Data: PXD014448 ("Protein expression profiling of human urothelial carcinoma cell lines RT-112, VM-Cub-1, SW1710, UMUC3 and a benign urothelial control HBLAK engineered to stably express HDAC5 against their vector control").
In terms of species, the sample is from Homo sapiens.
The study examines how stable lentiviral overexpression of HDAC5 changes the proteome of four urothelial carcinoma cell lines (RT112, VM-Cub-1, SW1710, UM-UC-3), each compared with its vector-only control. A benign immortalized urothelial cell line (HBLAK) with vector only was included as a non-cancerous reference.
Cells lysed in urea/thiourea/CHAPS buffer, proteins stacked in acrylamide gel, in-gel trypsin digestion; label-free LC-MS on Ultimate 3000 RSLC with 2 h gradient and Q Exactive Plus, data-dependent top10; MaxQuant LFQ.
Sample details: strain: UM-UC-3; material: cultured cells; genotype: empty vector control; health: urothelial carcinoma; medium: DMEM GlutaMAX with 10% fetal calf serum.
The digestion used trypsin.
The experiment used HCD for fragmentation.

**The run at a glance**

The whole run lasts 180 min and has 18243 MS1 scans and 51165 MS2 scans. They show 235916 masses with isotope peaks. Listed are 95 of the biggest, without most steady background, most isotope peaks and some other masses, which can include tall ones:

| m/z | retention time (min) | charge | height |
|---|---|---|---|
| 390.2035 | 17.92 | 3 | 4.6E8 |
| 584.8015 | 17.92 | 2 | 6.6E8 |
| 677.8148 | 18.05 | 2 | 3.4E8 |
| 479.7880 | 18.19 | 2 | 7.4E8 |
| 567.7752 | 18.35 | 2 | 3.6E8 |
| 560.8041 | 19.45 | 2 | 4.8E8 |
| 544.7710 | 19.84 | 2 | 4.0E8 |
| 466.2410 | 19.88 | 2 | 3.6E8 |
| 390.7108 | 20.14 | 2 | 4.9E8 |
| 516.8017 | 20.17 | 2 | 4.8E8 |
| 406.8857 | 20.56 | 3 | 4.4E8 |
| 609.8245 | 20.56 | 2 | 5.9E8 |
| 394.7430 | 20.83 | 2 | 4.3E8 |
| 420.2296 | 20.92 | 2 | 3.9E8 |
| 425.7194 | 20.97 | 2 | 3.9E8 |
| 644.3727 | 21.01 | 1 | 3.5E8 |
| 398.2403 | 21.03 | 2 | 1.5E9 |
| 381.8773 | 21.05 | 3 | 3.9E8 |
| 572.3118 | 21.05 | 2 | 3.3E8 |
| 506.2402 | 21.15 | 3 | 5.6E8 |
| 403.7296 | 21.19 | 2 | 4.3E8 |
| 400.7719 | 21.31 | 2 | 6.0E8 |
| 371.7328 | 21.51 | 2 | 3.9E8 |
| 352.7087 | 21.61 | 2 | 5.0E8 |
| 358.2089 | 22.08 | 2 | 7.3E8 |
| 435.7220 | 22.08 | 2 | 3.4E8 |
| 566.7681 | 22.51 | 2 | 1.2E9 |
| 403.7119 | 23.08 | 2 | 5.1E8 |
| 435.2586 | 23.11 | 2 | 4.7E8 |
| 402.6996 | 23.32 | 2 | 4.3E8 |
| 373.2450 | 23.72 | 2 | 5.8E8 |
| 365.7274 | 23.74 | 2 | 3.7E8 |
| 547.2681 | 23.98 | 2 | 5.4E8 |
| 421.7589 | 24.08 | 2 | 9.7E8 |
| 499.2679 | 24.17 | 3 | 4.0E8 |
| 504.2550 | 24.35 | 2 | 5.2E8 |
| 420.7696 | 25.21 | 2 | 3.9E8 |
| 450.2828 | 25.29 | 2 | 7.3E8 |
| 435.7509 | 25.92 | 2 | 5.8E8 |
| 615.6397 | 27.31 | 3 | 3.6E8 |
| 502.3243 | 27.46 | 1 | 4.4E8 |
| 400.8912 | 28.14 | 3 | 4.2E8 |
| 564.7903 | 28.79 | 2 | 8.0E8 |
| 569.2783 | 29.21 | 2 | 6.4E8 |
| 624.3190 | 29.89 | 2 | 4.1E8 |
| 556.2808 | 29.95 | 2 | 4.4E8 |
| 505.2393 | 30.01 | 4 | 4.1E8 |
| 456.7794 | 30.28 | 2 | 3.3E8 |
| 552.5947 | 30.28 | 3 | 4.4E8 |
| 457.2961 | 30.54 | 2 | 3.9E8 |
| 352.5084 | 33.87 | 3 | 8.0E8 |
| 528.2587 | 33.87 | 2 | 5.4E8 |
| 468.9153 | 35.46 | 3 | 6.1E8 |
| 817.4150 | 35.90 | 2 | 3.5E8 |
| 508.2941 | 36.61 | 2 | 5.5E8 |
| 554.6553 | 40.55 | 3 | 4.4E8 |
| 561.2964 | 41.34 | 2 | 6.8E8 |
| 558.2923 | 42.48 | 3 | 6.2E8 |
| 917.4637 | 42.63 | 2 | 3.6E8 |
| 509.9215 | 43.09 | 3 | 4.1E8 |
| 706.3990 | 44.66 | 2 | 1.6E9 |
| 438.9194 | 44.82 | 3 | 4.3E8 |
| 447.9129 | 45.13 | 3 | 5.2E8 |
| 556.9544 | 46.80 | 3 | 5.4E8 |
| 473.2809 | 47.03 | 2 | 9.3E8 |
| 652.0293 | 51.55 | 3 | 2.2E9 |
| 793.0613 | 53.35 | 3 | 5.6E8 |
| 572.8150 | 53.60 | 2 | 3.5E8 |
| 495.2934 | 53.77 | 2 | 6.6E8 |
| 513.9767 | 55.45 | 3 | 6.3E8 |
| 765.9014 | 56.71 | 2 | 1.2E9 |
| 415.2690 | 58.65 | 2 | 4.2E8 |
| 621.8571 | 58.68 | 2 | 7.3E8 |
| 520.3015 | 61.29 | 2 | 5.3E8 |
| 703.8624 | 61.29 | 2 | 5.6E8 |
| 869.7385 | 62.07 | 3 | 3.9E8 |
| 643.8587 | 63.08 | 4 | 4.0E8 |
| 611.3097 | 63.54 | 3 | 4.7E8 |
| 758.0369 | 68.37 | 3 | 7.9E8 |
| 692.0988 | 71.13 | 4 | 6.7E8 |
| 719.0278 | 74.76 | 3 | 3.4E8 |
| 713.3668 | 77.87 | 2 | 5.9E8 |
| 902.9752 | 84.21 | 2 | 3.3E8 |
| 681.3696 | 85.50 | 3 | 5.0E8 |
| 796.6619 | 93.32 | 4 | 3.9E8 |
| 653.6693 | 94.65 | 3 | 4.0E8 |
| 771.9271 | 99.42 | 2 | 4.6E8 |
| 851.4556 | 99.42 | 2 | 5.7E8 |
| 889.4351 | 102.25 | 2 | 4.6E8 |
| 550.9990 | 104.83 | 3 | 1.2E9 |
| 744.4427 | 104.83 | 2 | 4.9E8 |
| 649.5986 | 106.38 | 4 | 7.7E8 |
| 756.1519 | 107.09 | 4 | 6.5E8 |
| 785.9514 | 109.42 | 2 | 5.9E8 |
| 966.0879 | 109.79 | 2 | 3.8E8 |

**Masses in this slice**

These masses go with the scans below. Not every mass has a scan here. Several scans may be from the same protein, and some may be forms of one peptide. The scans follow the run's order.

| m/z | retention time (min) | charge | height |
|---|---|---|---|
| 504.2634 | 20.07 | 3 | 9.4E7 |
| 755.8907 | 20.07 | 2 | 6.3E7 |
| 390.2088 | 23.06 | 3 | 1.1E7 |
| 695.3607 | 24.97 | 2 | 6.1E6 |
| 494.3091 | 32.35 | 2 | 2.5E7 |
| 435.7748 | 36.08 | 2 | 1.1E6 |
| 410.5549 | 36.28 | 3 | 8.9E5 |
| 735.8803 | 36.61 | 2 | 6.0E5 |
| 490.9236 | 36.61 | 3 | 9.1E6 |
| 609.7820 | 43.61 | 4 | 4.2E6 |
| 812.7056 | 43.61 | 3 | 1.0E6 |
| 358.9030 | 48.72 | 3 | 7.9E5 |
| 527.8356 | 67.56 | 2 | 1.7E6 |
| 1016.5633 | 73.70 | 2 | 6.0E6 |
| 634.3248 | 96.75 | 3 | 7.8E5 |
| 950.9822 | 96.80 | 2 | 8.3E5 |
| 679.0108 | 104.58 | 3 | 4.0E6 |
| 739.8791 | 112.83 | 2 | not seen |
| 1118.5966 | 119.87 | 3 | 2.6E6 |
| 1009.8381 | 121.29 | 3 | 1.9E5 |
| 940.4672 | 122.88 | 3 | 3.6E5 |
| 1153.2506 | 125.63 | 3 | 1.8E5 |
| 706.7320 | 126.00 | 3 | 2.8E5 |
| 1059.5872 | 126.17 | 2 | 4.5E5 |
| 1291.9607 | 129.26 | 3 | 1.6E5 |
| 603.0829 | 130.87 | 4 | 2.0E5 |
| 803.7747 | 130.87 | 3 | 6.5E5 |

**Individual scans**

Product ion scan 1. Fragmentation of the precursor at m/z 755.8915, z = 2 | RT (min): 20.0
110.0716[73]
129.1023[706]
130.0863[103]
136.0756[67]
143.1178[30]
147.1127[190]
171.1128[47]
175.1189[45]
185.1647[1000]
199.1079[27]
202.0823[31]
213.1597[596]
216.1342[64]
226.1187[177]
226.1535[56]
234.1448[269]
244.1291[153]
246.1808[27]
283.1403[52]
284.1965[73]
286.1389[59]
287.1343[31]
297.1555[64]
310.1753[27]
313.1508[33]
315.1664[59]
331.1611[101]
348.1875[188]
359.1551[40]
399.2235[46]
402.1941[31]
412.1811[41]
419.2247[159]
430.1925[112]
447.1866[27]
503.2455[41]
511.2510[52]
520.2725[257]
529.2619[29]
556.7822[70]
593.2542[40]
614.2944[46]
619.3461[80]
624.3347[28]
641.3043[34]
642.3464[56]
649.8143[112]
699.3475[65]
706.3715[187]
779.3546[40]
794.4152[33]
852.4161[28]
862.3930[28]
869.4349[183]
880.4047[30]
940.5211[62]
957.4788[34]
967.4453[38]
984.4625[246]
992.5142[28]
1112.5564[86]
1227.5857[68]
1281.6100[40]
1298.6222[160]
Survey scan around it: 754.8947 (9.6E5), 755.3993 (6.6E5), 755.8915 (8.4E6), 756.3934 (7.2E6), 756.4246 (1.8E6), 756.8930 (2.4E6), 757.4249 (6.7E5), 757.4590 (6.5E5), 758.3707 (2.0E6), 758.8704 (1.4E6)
ID: IVADKDYSVTANSK
Chance of being right: 0.99
Competing matches: none
Matched peaks:
y1 147.1127
y2 234.1448
y3 348.1875
y4 419.2247
y5 520.2725
y6 619.3461
y7 706.3715
y8 869.4349
y9 984.4625
y10 1112.5564
y10²⁺ 556.7822
y11 1227.5857
y11²⁺ 614.2944
y12 1298.6222
y12²⁺ 649.8143
y13²⁺ 699.3475
b2 213.1597
b3 284.1965
b4 399.2235
b6 642.3464
y1-H2O 129.1023
y1-NH3 130.0863
y2-H2O 216.1342
y3-NH3 331.1611
y4-NH3 402.1941
y5-NH3 503.2455
y8-NH3 852.4161
y12-NH3²⁺ 641.3043
b6-H2O 624.3347
a2 185.1647
internal VA-CO 143.1178
internal VA 171.1128
internal NS 202.0823
internal DK 244.1291
internal VAD 286.1389
internal TAN 287.1343
internal ADK 315.1664
internal DKD 359.1551
internal ADKD 430.1925
immonium Y 136.0756

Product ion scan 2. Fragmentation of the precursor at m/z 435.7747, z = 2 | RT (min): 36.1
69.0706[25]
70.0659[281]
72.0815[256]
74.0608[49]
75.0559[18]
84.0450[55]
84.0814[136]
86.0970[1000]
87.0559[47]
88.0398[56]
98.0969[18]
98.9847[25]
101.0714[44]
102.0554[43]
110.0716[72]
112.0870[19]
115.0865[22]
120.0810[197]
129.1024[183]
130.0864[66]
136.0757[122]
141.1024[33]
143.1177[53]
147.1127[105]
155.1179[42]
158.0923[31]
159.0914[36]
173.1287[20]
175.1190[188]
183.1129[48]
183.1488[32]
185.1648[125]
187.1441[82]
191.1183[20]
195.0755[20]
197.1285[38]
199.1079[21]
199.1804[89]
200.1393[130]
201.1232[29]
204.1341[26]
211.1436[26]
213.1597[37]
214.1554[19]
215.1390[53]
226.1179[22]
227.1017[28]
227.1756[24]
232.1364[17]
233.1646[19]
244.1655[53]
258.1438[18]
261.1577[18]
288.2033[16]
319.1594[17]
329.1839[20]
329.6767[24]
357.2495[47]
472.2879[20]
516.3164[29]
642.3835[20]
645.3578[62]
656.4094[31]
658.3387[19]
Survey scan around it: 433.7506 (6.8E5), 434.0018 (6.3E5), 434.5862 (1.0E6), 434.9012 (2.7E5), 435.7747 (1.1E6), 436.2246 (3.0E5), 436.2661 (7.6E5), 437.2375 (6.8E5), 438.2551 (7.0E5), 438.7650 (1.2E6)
ID: TLLAPLSR
Chance of being right: 0.40
Competing matches: LLWTIPK 0.05
Matched peaks, taking the likeliest candidate:
y1 175.1190
y4 472.2879
y6 656.4094
b2 215.1390
y1-NH3 158.0923
b2-H2O 197.1285
a1 74.0608
a2 187.1441
immonium P 70.0659
immonium L/I 86.0970
immonium R-NH3 112.0870

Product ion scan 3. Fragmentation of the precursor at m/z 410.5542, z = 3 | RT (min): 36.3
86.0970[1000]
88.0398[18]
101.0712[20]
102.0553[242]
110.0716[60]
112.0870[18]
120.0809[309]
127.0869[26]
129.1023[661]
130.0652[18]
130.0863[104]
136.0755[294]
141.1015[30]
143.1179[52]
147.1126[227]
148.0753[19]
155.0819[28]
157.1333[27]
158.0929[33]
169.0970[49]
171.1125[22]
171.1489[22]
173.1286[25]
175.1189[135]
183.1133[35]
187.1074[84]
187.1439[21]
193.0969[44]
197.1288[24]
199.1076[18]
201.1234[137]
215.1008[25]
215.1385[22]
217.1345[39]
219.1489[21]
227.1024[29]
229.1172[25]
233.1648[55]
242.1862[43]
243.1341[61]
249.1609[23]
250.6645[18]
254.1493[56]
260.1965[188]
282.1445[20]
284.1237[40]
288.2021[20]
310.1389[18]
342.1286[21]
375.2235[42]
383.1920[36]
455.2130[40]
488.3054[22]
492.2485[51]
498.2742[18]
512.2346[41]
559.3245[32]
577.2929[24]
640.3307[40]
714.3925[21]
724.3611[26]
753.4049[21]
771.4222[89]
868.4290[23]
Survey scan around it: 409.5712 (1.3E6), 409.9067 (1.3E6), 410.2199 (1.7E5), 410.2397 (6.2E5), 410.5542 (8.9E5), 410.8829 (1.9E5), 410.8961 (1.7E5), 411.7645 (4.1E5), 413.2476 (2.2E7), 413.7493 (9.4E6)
ID: [Carbamidomethyl]-IPDEIIDMVK
Chance of being right: 0.70
Competing matches: none
Matched peaks:
y1 147.1126
y4 492.2485
b1 171.1125
b3 383.1920
b4 512.2346
y1-H2O 129.1023
y1-NH3 130.0863
a1 143.1179
internal PDE 342.1286
internal PDEI 455.2130
immonium L/I 86.0970
immonium D 88.0398
immonium E 102.0553

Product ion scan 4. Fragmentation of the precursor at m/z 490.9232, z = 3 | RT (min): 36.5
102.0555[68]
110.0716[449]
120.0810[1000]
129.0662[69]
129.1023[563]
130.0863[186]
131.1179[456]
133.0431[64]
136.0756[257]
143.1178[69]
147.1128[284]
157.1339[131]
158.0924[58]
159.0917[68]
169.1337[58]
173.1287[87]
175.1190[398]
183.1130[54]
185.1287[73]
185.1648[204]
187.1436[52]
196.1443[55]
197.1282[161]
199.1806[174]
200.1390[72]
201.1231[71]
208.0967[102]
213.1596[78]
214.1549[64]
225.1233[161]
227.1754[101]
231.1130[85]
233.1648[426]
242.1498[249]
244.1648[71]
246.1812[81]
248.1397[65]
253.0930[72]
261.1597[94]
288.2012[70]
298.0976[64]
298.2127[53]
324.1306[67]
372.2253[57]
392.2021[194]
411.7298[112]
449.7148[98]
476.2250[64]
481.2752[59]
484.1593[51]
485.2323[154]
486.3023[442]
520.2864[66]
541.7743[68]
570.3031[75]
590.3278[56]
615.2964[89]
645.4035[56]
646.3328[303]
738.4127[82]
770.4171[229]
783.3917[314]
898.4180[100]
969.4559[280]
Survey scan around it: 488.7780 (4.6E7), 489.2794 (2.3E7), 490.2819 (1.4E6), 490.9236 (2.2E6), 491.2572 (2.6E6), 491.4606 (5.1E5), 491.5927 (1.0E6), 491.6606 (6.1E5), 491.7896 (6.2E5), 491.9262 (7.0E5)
ID: LQFIADHC[Carbamidomethyl]PTLR
Chance of being right: 0.99
Competing matches: none
Matched peaks:
y1 175.1190
y2 288.2012
y4 486.3023
y5 646.3328
y6 783.3917
y6²⁺ 392.2021
y7 898.4180
y7²⁺ 449.7148
y8 969.4559
y8²⁺ 485.2323
y9²⁺ 541.7743
b2 242.1498
y1-NH3 158.0924
y3-NH3 372.2253
y8-H2O²⁺ 476.2250
b2-NH3 225.1233
a2 214.1549
internal IA-CO 157.1339
internal IA 185.1287
internal FI-CO 233.1648
internal DH 253.0930
internal FI 261.1597
internal HC[Carbamidomethyl] 298.0976
internal ADH 324.1306
internal ADHC[Carbamidomethyl] 484.1593
immonium H 110.0716
immonium F 120.0810
immonium C(cam) 133.0431

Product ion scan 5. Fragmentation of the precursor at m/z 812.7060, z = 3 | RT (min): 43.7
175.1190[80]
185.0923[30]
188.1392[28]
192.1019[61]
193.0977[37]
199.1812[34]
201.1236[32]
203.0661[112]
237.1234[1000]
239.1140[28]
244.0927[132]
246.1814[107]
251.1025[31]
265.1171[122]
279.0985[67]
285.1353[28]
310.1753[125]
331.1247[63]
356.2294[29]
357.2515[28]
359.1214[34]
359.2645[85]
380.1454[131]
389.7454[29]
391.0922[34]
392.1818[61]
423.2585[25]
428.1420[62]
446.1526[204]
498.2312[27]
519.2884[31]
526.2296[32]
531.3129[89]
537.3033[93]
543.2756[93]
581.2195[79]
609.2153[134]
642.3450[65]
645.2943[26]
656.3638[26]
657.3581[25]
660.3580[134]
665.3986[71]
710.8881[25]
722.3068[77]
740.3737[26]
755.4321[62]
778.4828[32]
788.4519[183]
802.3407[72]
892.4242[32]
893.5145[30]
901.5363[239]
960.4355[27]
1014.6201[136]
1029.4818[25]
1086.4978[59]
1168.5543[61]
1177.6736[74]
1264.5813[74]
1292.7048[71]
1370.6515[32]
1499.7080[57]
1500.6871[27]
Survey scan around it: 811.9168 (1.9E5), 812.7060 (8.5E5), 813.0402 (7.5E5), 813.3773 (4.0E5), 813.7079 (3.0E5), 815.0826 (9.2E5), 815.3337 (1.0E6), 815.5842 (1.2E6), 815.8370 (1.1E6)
ID: TYDATTHFETTC[Carbamidomethyl]DDIKNIYK
Chance of being right: 0.99
Competing matches: none
Matched peaks:
y2 310.1753
y3 423.2585
y4 537.3033
y5 665.3986
y6 778.4828
y6²⁺ 389.7454
y7 893.5145
y9 1168.5543
y11 1370.6515
y12 1499.7080
y14²⁺ 892.4242
y18²⁺ 1086.4978
b2 265.1171
b3 380.1454
a2 237.1234
internal IKN 356.2294
internal C[Carbamidomethyl]DD 391.0922

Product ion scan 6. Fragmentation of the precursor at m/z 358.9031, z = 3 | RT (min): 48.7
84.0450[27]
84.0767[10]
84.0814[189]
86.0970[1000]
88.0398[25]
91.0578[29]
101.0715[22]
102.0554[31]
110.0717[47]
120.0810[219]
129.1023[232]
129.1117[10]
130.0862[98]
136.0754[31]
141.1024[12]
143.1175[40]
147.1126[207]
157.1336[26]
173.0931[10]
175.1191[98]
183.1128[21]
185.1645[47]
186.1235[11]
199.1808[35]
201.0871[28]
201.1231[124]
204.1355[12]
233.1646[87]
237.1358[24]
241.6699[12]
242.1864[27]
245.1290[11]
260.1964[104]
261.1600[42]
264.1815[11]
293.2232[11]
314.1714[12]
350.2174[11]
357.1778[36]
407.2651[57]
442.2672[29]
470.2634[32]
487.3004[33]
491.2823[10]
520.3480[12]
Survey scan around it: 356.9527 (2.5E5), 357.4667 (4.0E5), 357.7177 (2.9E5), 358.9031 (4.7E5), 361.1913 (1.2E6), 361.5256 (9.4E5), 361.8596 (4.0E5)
ID: LKAEILFLK
Chance of being right: 0.99
Competing matches: none
Matched peaks:
y1 147.1126
y2 260.1964
y3 407.2651
y3²⁺ 204.1355
y4 520.3480
b2 242.1864
b4 442.2672
y1-H2O 129.1023
y1-NH3 130.0862
internal AE-CO 173.0931
internal AE 201.0871
internal LF-CO 233.1646
internal LF 261.1600
internal AEI 314.1714
immonium E-H2O 84.0450
immonium K-NH3 84.0814
immonium L/I 86.0970
immonium E 102.0554
immonium F 120.0810

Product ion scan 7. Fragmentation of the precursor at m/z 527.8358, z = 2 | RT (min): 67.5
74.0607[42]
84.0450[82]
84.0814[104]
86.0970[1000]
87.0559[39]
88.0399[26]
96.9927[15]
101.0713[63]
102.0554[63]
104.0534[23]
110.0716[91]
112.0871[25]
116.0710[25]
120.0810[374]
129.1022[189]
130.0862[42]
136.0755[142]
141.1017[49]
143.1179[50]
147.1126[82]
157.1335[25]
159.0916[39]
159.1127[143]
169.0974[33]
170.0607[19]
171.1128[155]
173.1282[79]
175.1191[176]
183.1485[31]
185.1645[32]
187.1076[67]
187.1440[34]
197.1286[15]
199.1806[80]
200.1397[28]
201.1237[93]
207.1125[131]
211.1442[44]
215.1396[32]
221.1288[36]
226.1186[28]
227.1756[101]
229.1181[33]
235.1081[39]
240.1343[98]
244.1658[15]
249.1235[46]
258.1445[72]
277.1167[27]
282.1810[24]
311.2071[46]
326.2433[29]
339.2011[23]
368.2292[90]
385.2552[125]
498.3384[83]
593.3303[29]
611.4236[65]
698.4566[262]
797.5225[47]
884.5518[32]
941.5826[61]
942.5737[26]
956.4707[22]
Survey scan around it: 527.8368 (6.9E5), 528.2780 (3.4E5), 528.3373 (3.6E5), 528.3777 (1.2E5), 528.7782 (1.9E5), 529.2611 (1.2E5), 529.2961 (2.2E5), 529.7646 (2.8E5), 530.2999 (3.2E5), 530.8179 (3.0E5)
ID: LGSVSLIPLR
Chance of being right: 0.99
Competing matches: none
Matched peaks:
y1 175.1191
y3 385.2552
y4 498.3384
y5 611.4236
y6 698.4566
y7 797.5225
y8 884.5518
y9 941.5826
b2 171.1128
b3 258.1445
y3-NH3 368.2292
b3-H2O 240.1343
b4-H2O 339.2011
a2 143.1179
internal SV-CO 159.1127
internal SV-H2O 169.0974
internal SL-CO 173.1282
internal IP-CO 183.1485
internal SV 187.1076
internal LI-CO 199.1806
internal SL 201.1237
internal IP 211.1442
internal LI 227.1756
immonium L/I 86.0970
immonium R-NH3 112.0871

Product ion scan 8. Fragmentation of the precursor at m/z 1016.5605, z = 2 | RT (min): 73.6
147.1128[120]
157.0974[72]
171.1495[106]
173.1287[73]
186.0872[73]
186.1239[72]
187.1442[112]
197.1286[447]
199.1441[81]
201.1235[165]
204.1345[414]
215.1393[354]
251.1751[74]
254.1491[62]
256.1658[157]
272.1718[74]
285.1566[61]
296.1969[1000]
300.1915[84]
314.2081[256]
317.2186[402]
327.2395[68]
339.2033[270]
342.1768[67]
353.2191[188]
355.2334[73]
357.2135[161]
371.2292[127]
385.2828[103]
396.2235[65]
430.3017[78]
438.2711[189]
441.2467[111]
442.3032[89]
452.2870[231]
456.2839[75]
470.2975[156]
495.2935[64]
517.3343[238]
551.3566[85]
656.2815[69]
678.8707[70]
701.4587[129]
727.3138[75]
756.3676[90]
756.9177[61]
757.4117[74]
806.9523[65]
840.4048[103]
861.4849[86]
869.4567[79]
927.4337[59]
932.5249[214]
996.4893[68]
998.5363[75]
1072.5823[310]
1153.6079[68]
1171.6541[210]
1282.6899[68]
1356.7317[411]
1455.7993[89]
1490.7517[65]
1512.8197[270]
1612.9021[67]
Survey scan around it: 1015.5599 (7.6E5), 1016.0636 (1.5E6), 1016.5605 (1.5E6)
ID: not identified

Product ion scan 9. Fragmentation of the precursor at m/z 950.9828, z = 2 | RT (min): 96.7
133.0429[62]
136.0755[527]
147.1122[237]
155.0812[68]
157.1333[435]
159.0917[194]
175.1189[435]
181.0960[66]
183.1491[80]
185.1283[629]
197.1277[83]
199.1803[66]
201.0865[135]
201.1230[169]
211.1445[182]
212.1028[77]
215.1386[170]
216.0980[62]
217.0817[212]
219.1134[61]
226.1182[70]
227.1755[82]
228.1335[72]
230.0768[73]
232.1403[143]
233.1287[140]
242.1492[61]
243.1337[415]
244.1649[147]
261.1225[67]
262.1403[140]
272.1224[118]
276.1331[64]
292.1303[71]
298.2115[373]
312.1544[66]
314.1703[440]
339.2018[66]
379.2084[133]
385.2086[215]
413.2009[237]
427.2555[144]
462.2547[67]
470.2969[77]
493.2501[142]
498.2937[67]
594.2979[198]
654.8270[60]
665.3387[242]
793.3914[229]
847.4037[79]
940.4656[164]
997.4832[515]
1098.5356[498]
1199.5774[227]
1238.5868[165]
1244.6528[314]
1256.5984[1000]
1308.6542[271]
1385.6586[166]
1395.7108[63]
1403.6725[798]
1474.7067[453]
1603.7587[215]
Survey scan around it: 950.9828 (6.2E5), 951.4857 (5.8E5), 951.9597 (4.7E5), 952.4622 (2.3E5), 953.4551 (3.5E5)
ID: ALLEAFGTTGFQATNFGR
Chance of being right: 0.99
Competing matches: none
Matched peaks:
y1 175.1189
y2 232.1403
y3 379.2084
y4 493.2501
y5 594.2979
y6 665.3387
y7 793.3914
y8 940.4656
y9 997.4832
y10 1098.5356
y11 1199.5774
y12 1256.5984
y13 1403.6725
y14 1474.7067
y15 1603.7587
b2 185.1283
b3 298.2115
b4 427.2555
b5 498.2937
y12-H2O 1238.5868
y13-H2O 1385.6586
a2 157.1333
a5 470.2969
internal LL-CO 199.1803
internal EA 201.0865
internal LE-CO 215.1386
internal TN 216.0980
internal AF 219.1134
internal LL 227.1755
internal LE 243.1337
internal FQ 276.1331
internal LEA 314.1703

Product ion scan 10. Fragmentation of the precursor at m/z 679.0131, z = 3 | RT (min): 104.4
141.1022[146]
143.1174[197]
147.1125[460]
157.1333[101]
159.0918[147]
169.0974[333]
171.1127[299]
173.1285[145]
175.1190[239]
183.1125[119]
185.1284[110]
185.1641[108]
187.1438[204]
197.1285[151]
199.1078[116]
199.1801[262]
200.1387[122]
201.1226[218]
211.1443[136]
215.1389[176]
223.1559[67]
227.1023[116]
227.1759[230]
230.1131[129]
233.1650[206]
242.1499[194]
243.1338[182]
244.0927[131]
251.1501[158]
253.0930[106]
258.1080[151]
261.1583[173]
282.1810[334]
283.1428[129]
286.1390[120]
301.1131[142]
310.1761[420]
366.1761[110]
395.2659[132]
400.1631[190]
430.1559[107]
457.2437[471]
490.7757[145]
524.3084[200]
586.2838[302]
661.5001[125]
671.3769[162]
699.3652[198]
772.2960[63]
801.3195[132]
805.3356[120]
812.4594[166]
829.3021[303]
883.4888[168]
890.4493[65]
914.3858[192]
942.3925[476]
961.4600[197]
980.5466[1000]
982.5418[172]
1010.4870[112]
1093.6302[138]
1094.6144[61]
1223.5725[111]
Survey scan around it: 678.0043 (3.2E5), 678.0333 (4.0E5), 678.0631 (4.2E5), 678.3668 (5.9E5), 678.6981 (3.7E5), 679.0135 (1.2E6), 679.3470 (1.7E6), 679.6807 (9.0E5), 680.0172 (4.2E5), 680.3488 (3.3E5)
ID: IGDQEFDHLPALLEFYK
Chance of being right: 0.99
Competing matches: none
Matched peaks:
y1 147.1125
y2 310.1761
y3 457.2437
y4 586.2838
y5 699.3652
y6 812.4594
y7 883.4888
y8 980.5466
y8²⁺ 490.7757
y9 1093.6302
y16²⁺ 961.4600
b2 171.1127
b3 286.1390
b7 805.3356
b8 942.3925
b11 1223.5725
a2 143.1174
internal PA-CO 141.1022
internal AL-CO 157.1333
internal PA 169.0974
internal AL 185.1284
internal LL-CO 199.1801
internal LP 211.1443
internal LE-CO 215.1389
internal HL-CO 223.1559
internal LL 227.1759
internal QE-CO 230.1131
internal LE 243.1338
internal DQ 244.0927
internal HL 251.1501
internal DH 253.0930
internal QE 258.1080
internal LPA 282.1810
internal GDQ 301.1131
internal DHL 366.1761
internal LPAL 395.2659
internal FDH 400.1631
internal GDQE 430.1559
internal PALLE 524.3084
internal PALLEF 671.3769

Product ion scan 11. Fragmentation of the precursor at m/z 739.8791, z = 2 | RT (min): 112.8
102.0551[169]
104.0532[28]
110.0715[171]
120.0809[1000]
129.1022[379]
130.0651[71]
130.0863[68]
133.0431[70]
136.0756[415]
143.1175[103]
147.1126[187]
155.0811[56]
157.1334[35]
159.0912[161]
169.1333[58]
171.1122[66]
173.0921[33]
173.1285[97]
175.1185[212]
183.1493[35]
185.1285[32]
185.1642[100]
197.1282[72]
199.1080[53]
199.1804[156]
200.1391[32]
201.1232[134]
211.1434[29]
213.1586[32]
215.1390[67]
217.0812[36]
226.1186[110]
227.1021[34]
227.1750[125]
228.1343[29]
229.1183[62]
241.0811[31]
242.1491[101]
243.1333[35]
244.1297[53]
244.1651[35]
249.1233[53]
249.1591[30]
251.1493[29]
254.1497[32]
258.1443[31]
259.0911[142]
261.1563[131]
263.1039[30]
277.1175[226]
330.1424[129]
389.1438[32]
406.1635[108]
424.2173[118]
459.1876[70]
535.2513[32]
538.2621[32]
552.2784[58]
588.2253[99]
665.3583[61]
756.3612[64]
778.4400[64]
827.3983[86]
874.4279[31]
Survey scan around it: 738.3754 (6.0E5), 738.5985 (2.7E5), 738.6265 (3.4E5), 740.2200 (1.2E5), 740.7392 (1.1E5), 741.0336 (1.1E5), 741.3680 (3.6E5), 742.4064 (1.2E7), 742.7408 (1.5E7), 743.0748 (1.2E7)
ID: [Gln->pyro-Glu]-QAFEEIILQYNK
Chance of being right: 0.99
Competing matches: none
Matched peaks:
y1 147.1126
y2 261.1563
y3 424.2173
y4 552.2784
y5 665.3583
y6 778.4400
b3 330.1424
b4 459.1876
b5 588.2253
y1-H2O 129.1022
y1-NH3 130.0863
y2-NH3 244.1297
y4-NH3 535.2513
a2 155.0811
immonium E 102.0551
immonium F 120.0809
immonium Y 136.0756

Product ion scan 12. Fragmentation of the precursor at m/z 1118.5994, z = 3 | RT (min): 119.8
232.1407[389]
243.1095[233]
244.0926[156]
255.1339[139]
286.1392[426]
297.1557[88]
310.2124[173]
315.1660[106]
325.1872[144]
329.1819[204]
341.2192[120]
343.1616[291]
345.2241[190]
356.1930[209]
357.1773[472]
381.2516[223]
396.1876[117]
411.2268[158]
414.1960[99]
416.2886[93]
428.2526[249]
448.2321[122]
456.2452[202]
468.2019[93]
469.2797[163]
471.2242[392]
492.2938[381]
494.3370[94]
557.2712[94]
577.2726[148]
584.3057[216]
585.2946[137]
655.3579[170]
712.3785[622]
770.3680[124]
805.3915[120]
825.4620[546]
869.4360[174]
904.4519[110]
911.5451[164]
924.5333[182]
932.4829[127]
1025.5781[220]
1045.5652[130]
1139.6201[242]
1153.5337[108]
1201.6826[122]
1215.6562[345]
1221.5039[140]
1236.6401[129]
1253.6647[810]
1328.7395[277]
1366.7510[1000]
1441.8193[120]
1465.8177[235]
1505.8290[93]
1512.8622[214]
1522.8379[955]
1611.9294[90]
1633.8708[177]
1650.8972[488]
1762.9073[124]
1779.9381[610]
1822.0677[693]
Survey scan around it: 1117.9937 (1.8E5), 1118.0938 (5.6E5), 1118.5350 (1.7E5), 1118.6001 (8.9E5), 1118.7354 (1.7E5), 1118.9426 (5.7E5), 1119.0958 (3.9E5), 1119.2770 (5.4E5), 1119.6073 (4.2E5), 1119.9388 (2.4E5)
ID: LLNQLQYC[Carbamidomethyl]EEAGIPLVAIIGEQELKDGVIK
Chance of being right: 0.90
Competing matches: none
Matched peaks:
y4 416.2886
y11 1215.6562
y12 1328.7395
y13 1441.8193
y14 1512.8622
y15 1611.9294
y17 1822.0677
y17²⁺ 911.5451
b3 341.2192
b4 469.2797

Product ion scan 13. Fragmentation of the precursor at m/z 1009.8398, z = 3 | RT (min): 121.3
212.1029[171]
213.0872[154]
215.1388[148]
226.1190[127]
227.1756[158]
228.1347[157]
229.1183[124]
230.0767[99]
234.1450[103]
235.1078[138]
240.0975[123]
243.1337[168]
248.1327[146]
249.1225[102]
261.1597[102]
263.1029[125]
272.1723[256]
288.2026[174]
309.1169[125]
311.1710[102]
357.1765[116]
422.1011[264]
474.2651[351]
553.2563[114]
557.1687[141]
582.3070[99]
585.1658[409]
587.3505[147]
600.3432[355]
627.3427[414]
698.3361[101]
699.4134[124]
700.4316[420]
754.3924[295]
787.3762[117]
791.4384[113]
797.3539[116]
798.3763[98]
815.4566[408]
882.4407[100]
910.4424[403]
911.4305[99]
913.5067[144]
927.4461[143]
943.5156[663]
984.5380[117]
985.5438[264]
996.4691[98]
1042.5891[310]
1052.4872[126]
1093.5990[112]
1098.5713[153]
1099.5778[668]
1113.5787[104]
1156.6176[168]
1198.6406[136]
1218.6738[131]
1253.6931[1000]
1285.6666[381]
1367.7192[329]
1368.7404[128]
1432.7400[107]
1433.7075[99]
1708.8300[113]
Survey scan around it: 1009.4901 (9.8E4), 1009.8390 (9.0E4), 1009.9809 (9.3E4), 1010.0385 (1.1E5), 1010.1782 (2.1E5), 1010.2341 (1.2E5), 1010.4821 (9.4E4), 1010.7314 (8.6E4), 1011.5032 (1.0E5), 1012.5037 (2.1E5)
ID: SFPDTGSLNLELEEQNPNVQDILGELR
Chance of being right: 0.90
Competing matches: none
Matched peaks:
y2 288.2026
y4 474.2651
y5 587.3505
y6 700.4316
y7 815.4566
y8 943.5156
y9 1042.5891
y10 1156.6176
y11 1253.6931
y11²⁺ 627.3427
y12 1367.7192
b2 235.1078
internal PNV 311.1710
internal NLE 357.1765

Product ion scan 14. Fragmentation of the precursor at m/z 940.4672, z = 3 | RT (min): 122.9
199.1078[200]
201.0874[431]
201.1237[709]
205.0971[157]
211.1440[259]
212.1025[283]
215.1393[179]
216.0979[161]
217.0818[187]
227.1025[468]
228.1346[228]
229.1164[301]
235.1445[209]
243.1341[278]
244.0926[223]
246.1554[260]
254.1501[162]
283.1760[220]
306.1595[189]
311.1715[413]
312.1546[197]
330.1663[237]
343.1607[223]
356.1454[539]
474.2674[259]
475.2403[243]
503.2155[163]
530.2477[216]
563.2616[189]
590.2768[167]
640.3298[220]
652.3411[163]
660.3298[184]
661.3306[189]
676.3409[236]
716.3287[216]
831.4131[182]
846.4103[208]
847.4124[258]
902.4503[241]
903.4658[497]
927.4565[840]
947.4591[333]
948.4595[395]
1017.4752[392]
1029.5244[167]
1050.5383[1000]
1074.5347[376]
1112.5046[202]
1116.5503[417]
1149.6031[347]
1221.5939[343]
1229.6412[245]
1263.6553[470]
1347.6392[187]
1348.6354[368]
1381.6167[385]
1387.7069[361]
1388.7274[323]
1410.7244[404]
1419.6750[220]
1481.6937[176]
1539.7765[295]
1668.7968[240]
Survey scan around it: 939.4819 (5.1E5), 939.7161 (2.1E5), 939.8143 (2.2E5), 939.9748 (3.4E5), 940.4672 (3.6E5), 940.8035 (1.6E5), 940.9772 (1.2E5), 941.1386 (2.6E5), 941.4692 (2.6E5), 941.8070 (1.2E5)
ID: ILC[Carbamidomethyl]NLC[Carbamidomethyl]GVVPGGVVC[Carbamidomethyl]FFPSYEYLR
Chance of being right: 0.90
Competing matches: none
Matched peaks:
y7 927.4565
y8 1074.5347
y9 1221.5939
y10 1381.6167
y14²⁺ 847.4124
b9 1029.5244

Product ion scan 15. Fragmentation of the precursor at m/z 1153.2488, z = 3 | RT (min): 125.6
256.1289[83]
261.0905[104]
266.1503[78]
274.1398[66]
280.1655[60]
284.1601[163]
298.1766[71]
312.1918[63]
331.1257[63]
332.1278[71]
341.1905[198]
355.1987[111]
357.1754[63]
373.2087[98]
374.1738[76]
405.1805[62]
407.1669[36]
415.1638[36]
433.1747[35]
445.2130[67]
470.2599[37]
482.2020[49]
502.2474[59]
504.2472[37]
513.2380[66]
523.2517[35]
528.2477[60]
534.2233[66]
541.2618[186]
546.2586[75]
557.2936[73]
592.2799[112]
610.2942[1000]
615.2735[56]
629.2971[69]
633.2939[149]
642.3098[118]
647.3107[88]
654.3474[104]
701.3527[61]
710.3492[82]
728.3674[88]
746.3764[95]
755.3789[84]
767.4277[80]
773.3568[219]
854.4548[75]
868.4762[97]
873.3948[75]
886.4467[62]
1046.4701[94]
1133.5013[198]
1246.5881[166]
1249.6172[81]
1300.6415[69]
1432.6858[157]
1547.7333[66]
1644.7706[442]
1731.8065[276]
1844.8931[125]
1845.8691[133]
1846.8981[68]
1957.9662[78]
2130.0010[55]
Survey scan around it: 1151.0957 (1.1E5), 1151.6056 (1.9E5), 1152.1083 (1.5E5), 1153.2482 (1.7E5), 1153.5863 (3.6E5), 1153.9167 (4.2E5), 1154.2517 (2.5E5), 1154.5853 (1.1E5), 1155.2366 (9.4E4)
ID: VTTAMELITPISAGDLLSPDSVLSC[Carbamidomethyl]LYPGDHGK
Chance of being right: 0.99
Competing matches: none
Matched peaks:
y3 341.1905
y5 513.2380
y6 610.2942
y7 773.3568
y8 886.4467
y9 1046.4701
y10 1133.5013
y11 1246.5881
y13 1432.6858
y14 1547.7333
y15 1644.7706
y16 1731.8065
y17 1844.8931
y18 1957.9662
y20 2130.0010
y24²⁺ 1249.6172
b4 373.2087
b5 504.2472
b6 633.2939
b7 746.3764
y6-H2O 592.2799
b3-H2O 284.1601
b4-H2O 355.1987
b6-H2O 615.2735
b7-H2O 728.3674
internal TTA-H2O 256.1289
internal ME 261.0905
internal TTA 274.1398
internal PIS-H2O 280.1655
internal PIS 298.1766
internal ITP 312.1918
internal SAGD 331.1257
internal AME 332.1278
internal AGDL 357.1754
internal MEL 374.1738
internal TTAM 405.1805
internal PGDH 407.1669
internal TAME 433.1747
internal AMEL 445.2130
internal PISAGD 541.2618

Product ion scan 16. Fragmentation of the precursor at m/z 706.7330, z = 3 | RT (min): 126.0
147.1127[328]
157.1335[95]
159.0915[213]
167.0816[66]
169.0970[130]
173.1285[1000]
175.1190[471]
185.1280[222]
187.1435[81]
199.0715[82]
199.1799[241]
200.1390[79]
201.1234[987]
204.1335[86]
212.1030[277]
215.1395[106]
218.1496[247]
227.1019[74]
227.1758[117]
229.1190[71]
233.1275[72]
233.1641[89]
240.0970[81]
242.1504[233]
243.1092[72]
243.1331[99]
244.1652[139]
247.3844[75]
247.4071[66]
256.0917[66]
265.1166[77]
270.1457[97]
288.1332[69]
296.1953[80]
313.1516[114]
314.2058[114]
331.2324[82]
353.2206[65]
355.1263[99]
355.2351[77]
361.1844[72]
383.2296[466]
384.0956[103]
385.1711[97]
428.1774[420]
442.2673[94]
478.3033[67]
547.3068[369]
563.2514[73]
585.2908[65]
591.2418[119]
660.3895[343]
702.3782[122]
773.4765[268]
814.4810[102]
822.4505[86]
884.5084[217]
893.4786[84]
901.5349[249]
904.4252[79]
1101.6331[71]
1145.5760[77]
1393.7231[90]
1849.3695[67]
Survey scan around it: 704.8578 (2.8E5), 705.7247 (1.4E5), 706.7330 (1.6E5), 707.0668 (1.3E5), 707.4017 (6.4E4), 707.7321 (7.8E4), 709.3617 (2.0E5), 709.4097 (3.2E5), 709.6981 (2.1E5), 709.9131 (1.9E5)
ID: SLLSIPNTDYIQLLSEIAK
Chance of being right: 0.99
Competing matches: none
Matched peaks:
y1 147.1127
y2 218.1496
y3 331.2324
y5 547.3068
y6 660.3895
y7 773.4765
y8 901.5349
b2 201.1234
b3 314.2058
y2-H2O 200.1390
y4-H2O 442.2673
y8-NH3 884.5084
b3-H2O 296.1953
b4-H2O 383.2296
a2 173.1285
internal IA-CO 157.1335
internal IA 185.1280
internal LL-CO 199.1799
internal PN 212.1030
internal EI-CO 215.1395
internal LL 227.1758
internal IQ 242.1504
internal EI 243.1331
internal PNT 313.1516
internal IQL 355.2351
internal PNTD 428.1774
internal PNTDY 591.2418

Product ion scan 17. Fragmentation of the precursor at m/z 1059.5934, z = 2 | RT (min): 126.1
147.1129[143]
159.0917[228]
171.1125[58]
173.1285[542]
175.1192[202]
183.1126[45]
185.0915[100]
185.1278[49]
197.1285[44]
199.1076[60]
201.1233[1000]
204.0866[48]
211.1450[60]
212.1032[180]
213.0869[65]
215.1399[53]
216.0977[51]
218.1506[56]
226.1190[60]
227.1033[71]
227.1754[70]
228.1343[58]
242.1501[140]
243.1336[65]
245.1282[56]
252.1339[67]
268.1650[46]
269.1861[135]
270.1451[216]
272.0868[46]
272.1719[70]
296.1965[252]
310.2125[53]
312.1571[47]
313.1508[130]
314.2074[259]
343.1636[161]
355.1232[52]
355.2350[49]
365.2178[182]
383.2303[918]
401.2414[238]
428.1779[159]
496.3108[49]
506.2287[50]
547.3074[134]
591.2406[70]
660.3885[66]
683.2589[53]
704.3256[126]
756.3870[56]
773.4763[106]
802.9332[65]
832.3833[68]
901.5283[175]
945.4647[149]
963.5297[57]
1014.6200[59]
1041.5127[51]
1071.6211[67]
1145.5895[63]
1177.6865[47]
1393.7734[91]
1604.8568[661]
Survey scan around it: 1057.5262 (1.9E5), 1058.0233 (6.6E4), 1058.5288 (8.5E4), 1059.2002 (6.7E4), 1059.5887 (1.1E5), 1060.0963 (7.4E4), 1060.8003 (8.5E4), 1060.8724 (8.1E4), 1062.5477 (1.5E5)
Same neutral mass as scan 16, at another charge and at about the same time. The peaks in common include that scan's b2, b3, y1, y2, y5, y6, y7 and y8.
ID: SLLSIPNTDYIQLLSEIAK
Chance of being right: 0.99
Competing matches: none
Matched peaks:
y1 147.1129
y2 218.1506
y5 547.3074
y6 660.3885
y7 773.4763
y8 901.5283
y9 1014.6200
y10 1177.6865
y12 1393.7734
y14 1604.8568
y14²⁺ 802.9332
b2 201.1233
b3 314.2074
b4 401.2414
b2-H2O 183.1126
b3-H2O 296.1965
b4-H2O 383.2303
b5-H2O 496.3108
a2 173.1285
internal IA 185.1278
internal IP 211.1450
internal PN 212.1032
internal EI-CO 215.1399
internal NT 216.0977
internal LL 227.1754
internal IQ 242.1501
internal EI 243.1336
internal PNT 313.1508
internal IQL 355.2350
internal PNTD 428.1779
internal PNTDY 591.2406
internal PNTDYI 704.3256

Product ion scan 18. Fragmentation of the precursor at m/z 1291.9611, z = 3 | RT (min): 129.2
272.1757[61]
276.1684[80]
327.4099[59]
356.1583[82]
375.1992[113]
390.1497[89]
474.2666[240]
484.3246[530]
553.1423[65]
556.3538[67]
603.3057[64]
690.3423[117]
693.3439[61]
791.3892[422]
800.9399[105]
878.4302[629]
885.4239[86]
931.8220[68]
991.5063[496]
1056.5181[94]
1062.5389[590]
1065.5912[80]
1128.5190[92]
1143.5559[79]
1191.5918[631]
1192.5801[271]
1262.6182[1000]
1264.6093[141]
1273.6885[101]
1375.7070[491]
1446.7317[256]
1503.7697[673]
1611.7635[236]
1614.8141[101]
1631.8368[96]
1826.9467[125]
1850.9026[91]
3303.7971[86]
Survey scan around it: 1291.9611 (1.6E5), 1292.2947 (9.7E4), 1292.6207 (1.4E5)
ID: IFSFSADSELEKEQWLEAMQGAIAEALSTSEVAER as its M+1 isotope
Chance of being right: 0.90
Competing matches: none
Matched peaks:
y3 375.1992
y4 474.2666
y5 603.3057
y6 690.3423
y7 791.3892
y8 878.4302
y9 991.5063
y10 1062.5389
y11 1191.5918
y12 1262.6182
y13 1375.7070
y14 1446.7317
y15 1503.7697
y16 1631.8368
b14 1611.7635
y16-NH3 1614.8141

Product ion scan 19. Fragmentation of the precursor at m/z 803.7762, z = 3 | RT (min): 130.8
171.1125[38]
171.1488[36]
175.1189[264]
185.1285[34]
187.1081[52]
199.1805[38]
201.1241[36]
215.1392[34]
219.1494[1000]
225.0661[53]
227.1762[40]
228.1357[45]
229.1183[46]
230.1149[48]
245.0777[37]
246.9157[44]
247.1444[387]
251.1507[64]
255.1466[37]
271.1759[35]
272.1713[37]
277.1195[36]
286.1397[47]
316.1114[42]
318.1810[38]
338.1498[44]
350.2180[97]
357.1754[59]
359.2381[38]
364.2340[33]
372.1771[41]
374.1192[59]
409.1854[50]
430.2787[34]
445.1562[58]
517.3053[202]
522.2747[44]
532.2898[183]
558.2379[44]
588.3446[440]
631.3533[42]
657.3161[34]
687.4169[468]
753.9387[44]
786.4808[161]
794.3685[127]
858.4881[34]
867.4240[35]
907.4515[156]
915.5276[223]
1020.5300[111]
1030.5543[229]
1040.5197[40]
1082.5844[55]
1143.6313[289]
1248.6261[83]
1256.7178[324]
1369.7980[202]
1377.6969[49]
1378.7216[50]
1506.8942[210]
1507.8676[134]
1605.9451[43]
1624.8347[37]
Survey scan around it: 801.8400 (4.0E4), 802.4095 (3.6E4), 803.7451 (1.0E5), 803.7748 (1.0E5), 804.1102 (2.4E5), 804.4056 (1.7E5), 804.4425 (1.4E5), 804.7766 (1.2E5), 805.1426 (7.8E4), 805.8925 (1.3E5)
ID: FVADEELVHLLLDEVVASAALR
Chance of being right: 0.99
Competing matches: none
Matched peaks:
y1 175.1189
y3 359.2381
y4 430.2787
y5 517.3053
y6 588.3446
y7 687.4169
y8 786.4808
y9 915.5276
y10 1030.5543
y11 1143.6313
y12 1256.7178
y13 1369.7980
y14²⁺ 753.9387
y15 1605.9451
b2 247.1444
b3 318.1810
b9 1040.5197
y2-NH3 271.1759
a2 219.1494
internal VA 171.1125
internal AL 185.1285
internal LL-CO 199.1805
internal LD-CO 201.1241
internal LL 227.1762
internal LD 229.1183
internal ASA 230.1149
internal DE 245.0777
internal HL 251.1507
internal VAD 286.1397
internal ADE 316.1114
internal LVH 350.2180
internal HLL 364.2340
internal EEL 372.1771
internal DEE 374.1192
internal ADEE 445.1562

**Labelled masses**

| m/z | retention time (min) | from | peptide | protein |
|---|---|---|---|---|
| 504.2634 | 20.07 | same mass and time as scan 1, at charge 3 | IVADKDYSVTANSK | LDHB |
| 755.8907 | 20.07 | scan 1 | IVADKDYSVTANSK | LDHB |
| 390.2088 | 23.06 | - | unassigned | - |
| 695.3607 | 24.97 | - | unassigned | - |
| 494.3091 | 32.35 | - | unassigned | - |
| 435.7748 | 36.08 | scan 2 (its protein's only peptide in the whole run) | TLLAPLSR (only a guess) | HSCB, if the peptide is right (rests on one peptide) |
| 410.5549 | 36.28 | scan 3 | [Carbamidomethyl]-IPDEIIDMVK (uncertain) | LSM4, if the peptide is right |
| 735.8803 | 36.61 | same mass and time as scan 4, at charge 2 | LQFIADHC[Carbamidomethyl]PTLR | GPS1 |
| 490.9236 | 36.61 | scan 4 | LQFIADHC[Carbamidomethyl]PTLR | GPS1 |
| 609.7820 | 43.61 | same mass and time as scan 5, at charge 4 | TYDATTHFETTC[Carbamidomethyl]DDIKNIYK | GDI2 |
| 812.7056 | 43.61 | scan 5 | TYDATTHFETTC[Carbamidomethyl]DDIKNIYK | GDI2 |
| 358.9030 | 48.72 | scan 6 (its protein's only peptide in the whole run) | LKAEILFLK | RABEP1 (rests on one peptide) |
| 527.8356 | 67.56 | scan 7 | LGSVSLIPLR | ARAP1 |
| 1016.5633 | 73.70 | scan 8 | unassigned | - |
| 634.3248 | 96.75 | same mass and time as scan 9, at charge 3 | ALLEAFGTTGFQATNFGR | DHPS |
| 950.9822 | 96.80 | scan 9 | ALLEAFGTTGFQATNFGR | DHPS |
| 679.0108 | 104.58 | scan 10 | IGDQEFDHLPALLEFYK | CRKL |
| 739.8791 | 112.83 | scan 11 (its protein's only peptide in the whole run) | [Gln->pyro-Glu]-QAFEEIILQYNK | ATG16L1 (rests on one peptide) |
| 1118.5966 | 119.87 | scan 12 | LLNQLQYC[Carbamidomethyl]EEAGIPLVAIIGEQELKDGVIK | HARS1 |
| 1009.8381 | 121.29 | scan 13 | SFPDTGSLNLELEEQNPNVQDILGELR | NELFA |
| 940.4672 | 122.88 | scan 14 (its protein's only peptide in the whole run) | ILC[Carbamidomethyl]NLC[Carbamidomethyl]GVVPGGVVC[Carbamidomethyl]FFPSYEYLR | DDX11 (rests on one peptide) |
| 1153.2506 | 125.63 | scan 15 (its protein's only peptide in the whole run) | VTTAMELITPISAGDLLSPDSVLSC[Carbamidomethyl]LYPGDHGK | THOC5 (rests on one peptide) |
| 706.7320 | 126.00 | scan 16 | SLLSIPNTDYIQLLSEIAK | PRKRA |
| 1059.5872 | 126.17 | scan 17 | SLLSIPNTDYIQLLSEIAK | PRKRA |
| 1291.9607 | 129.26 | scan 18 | IFSFSADSELEKEQWLEAMQGAIAEALSTSEVAER as its M+1 isotope | ARAP1 |
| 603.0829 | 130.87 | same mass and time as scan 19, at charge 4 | FVADEELVHLLLDEVVASAALR | VPS51 |
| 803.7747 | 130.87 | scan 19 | FVADEELVHLLLDEVVASAALR | VPS51 |

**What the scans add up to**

- Scans 7 and 18: 2 peptides of Arf-GAP with Rho-GAP domain, ANK repeat and PH domain-containing protein 1 (ARAP1, Q96P48). These scans cover residues 506-540 and 1417-1426 of its 1450 residues.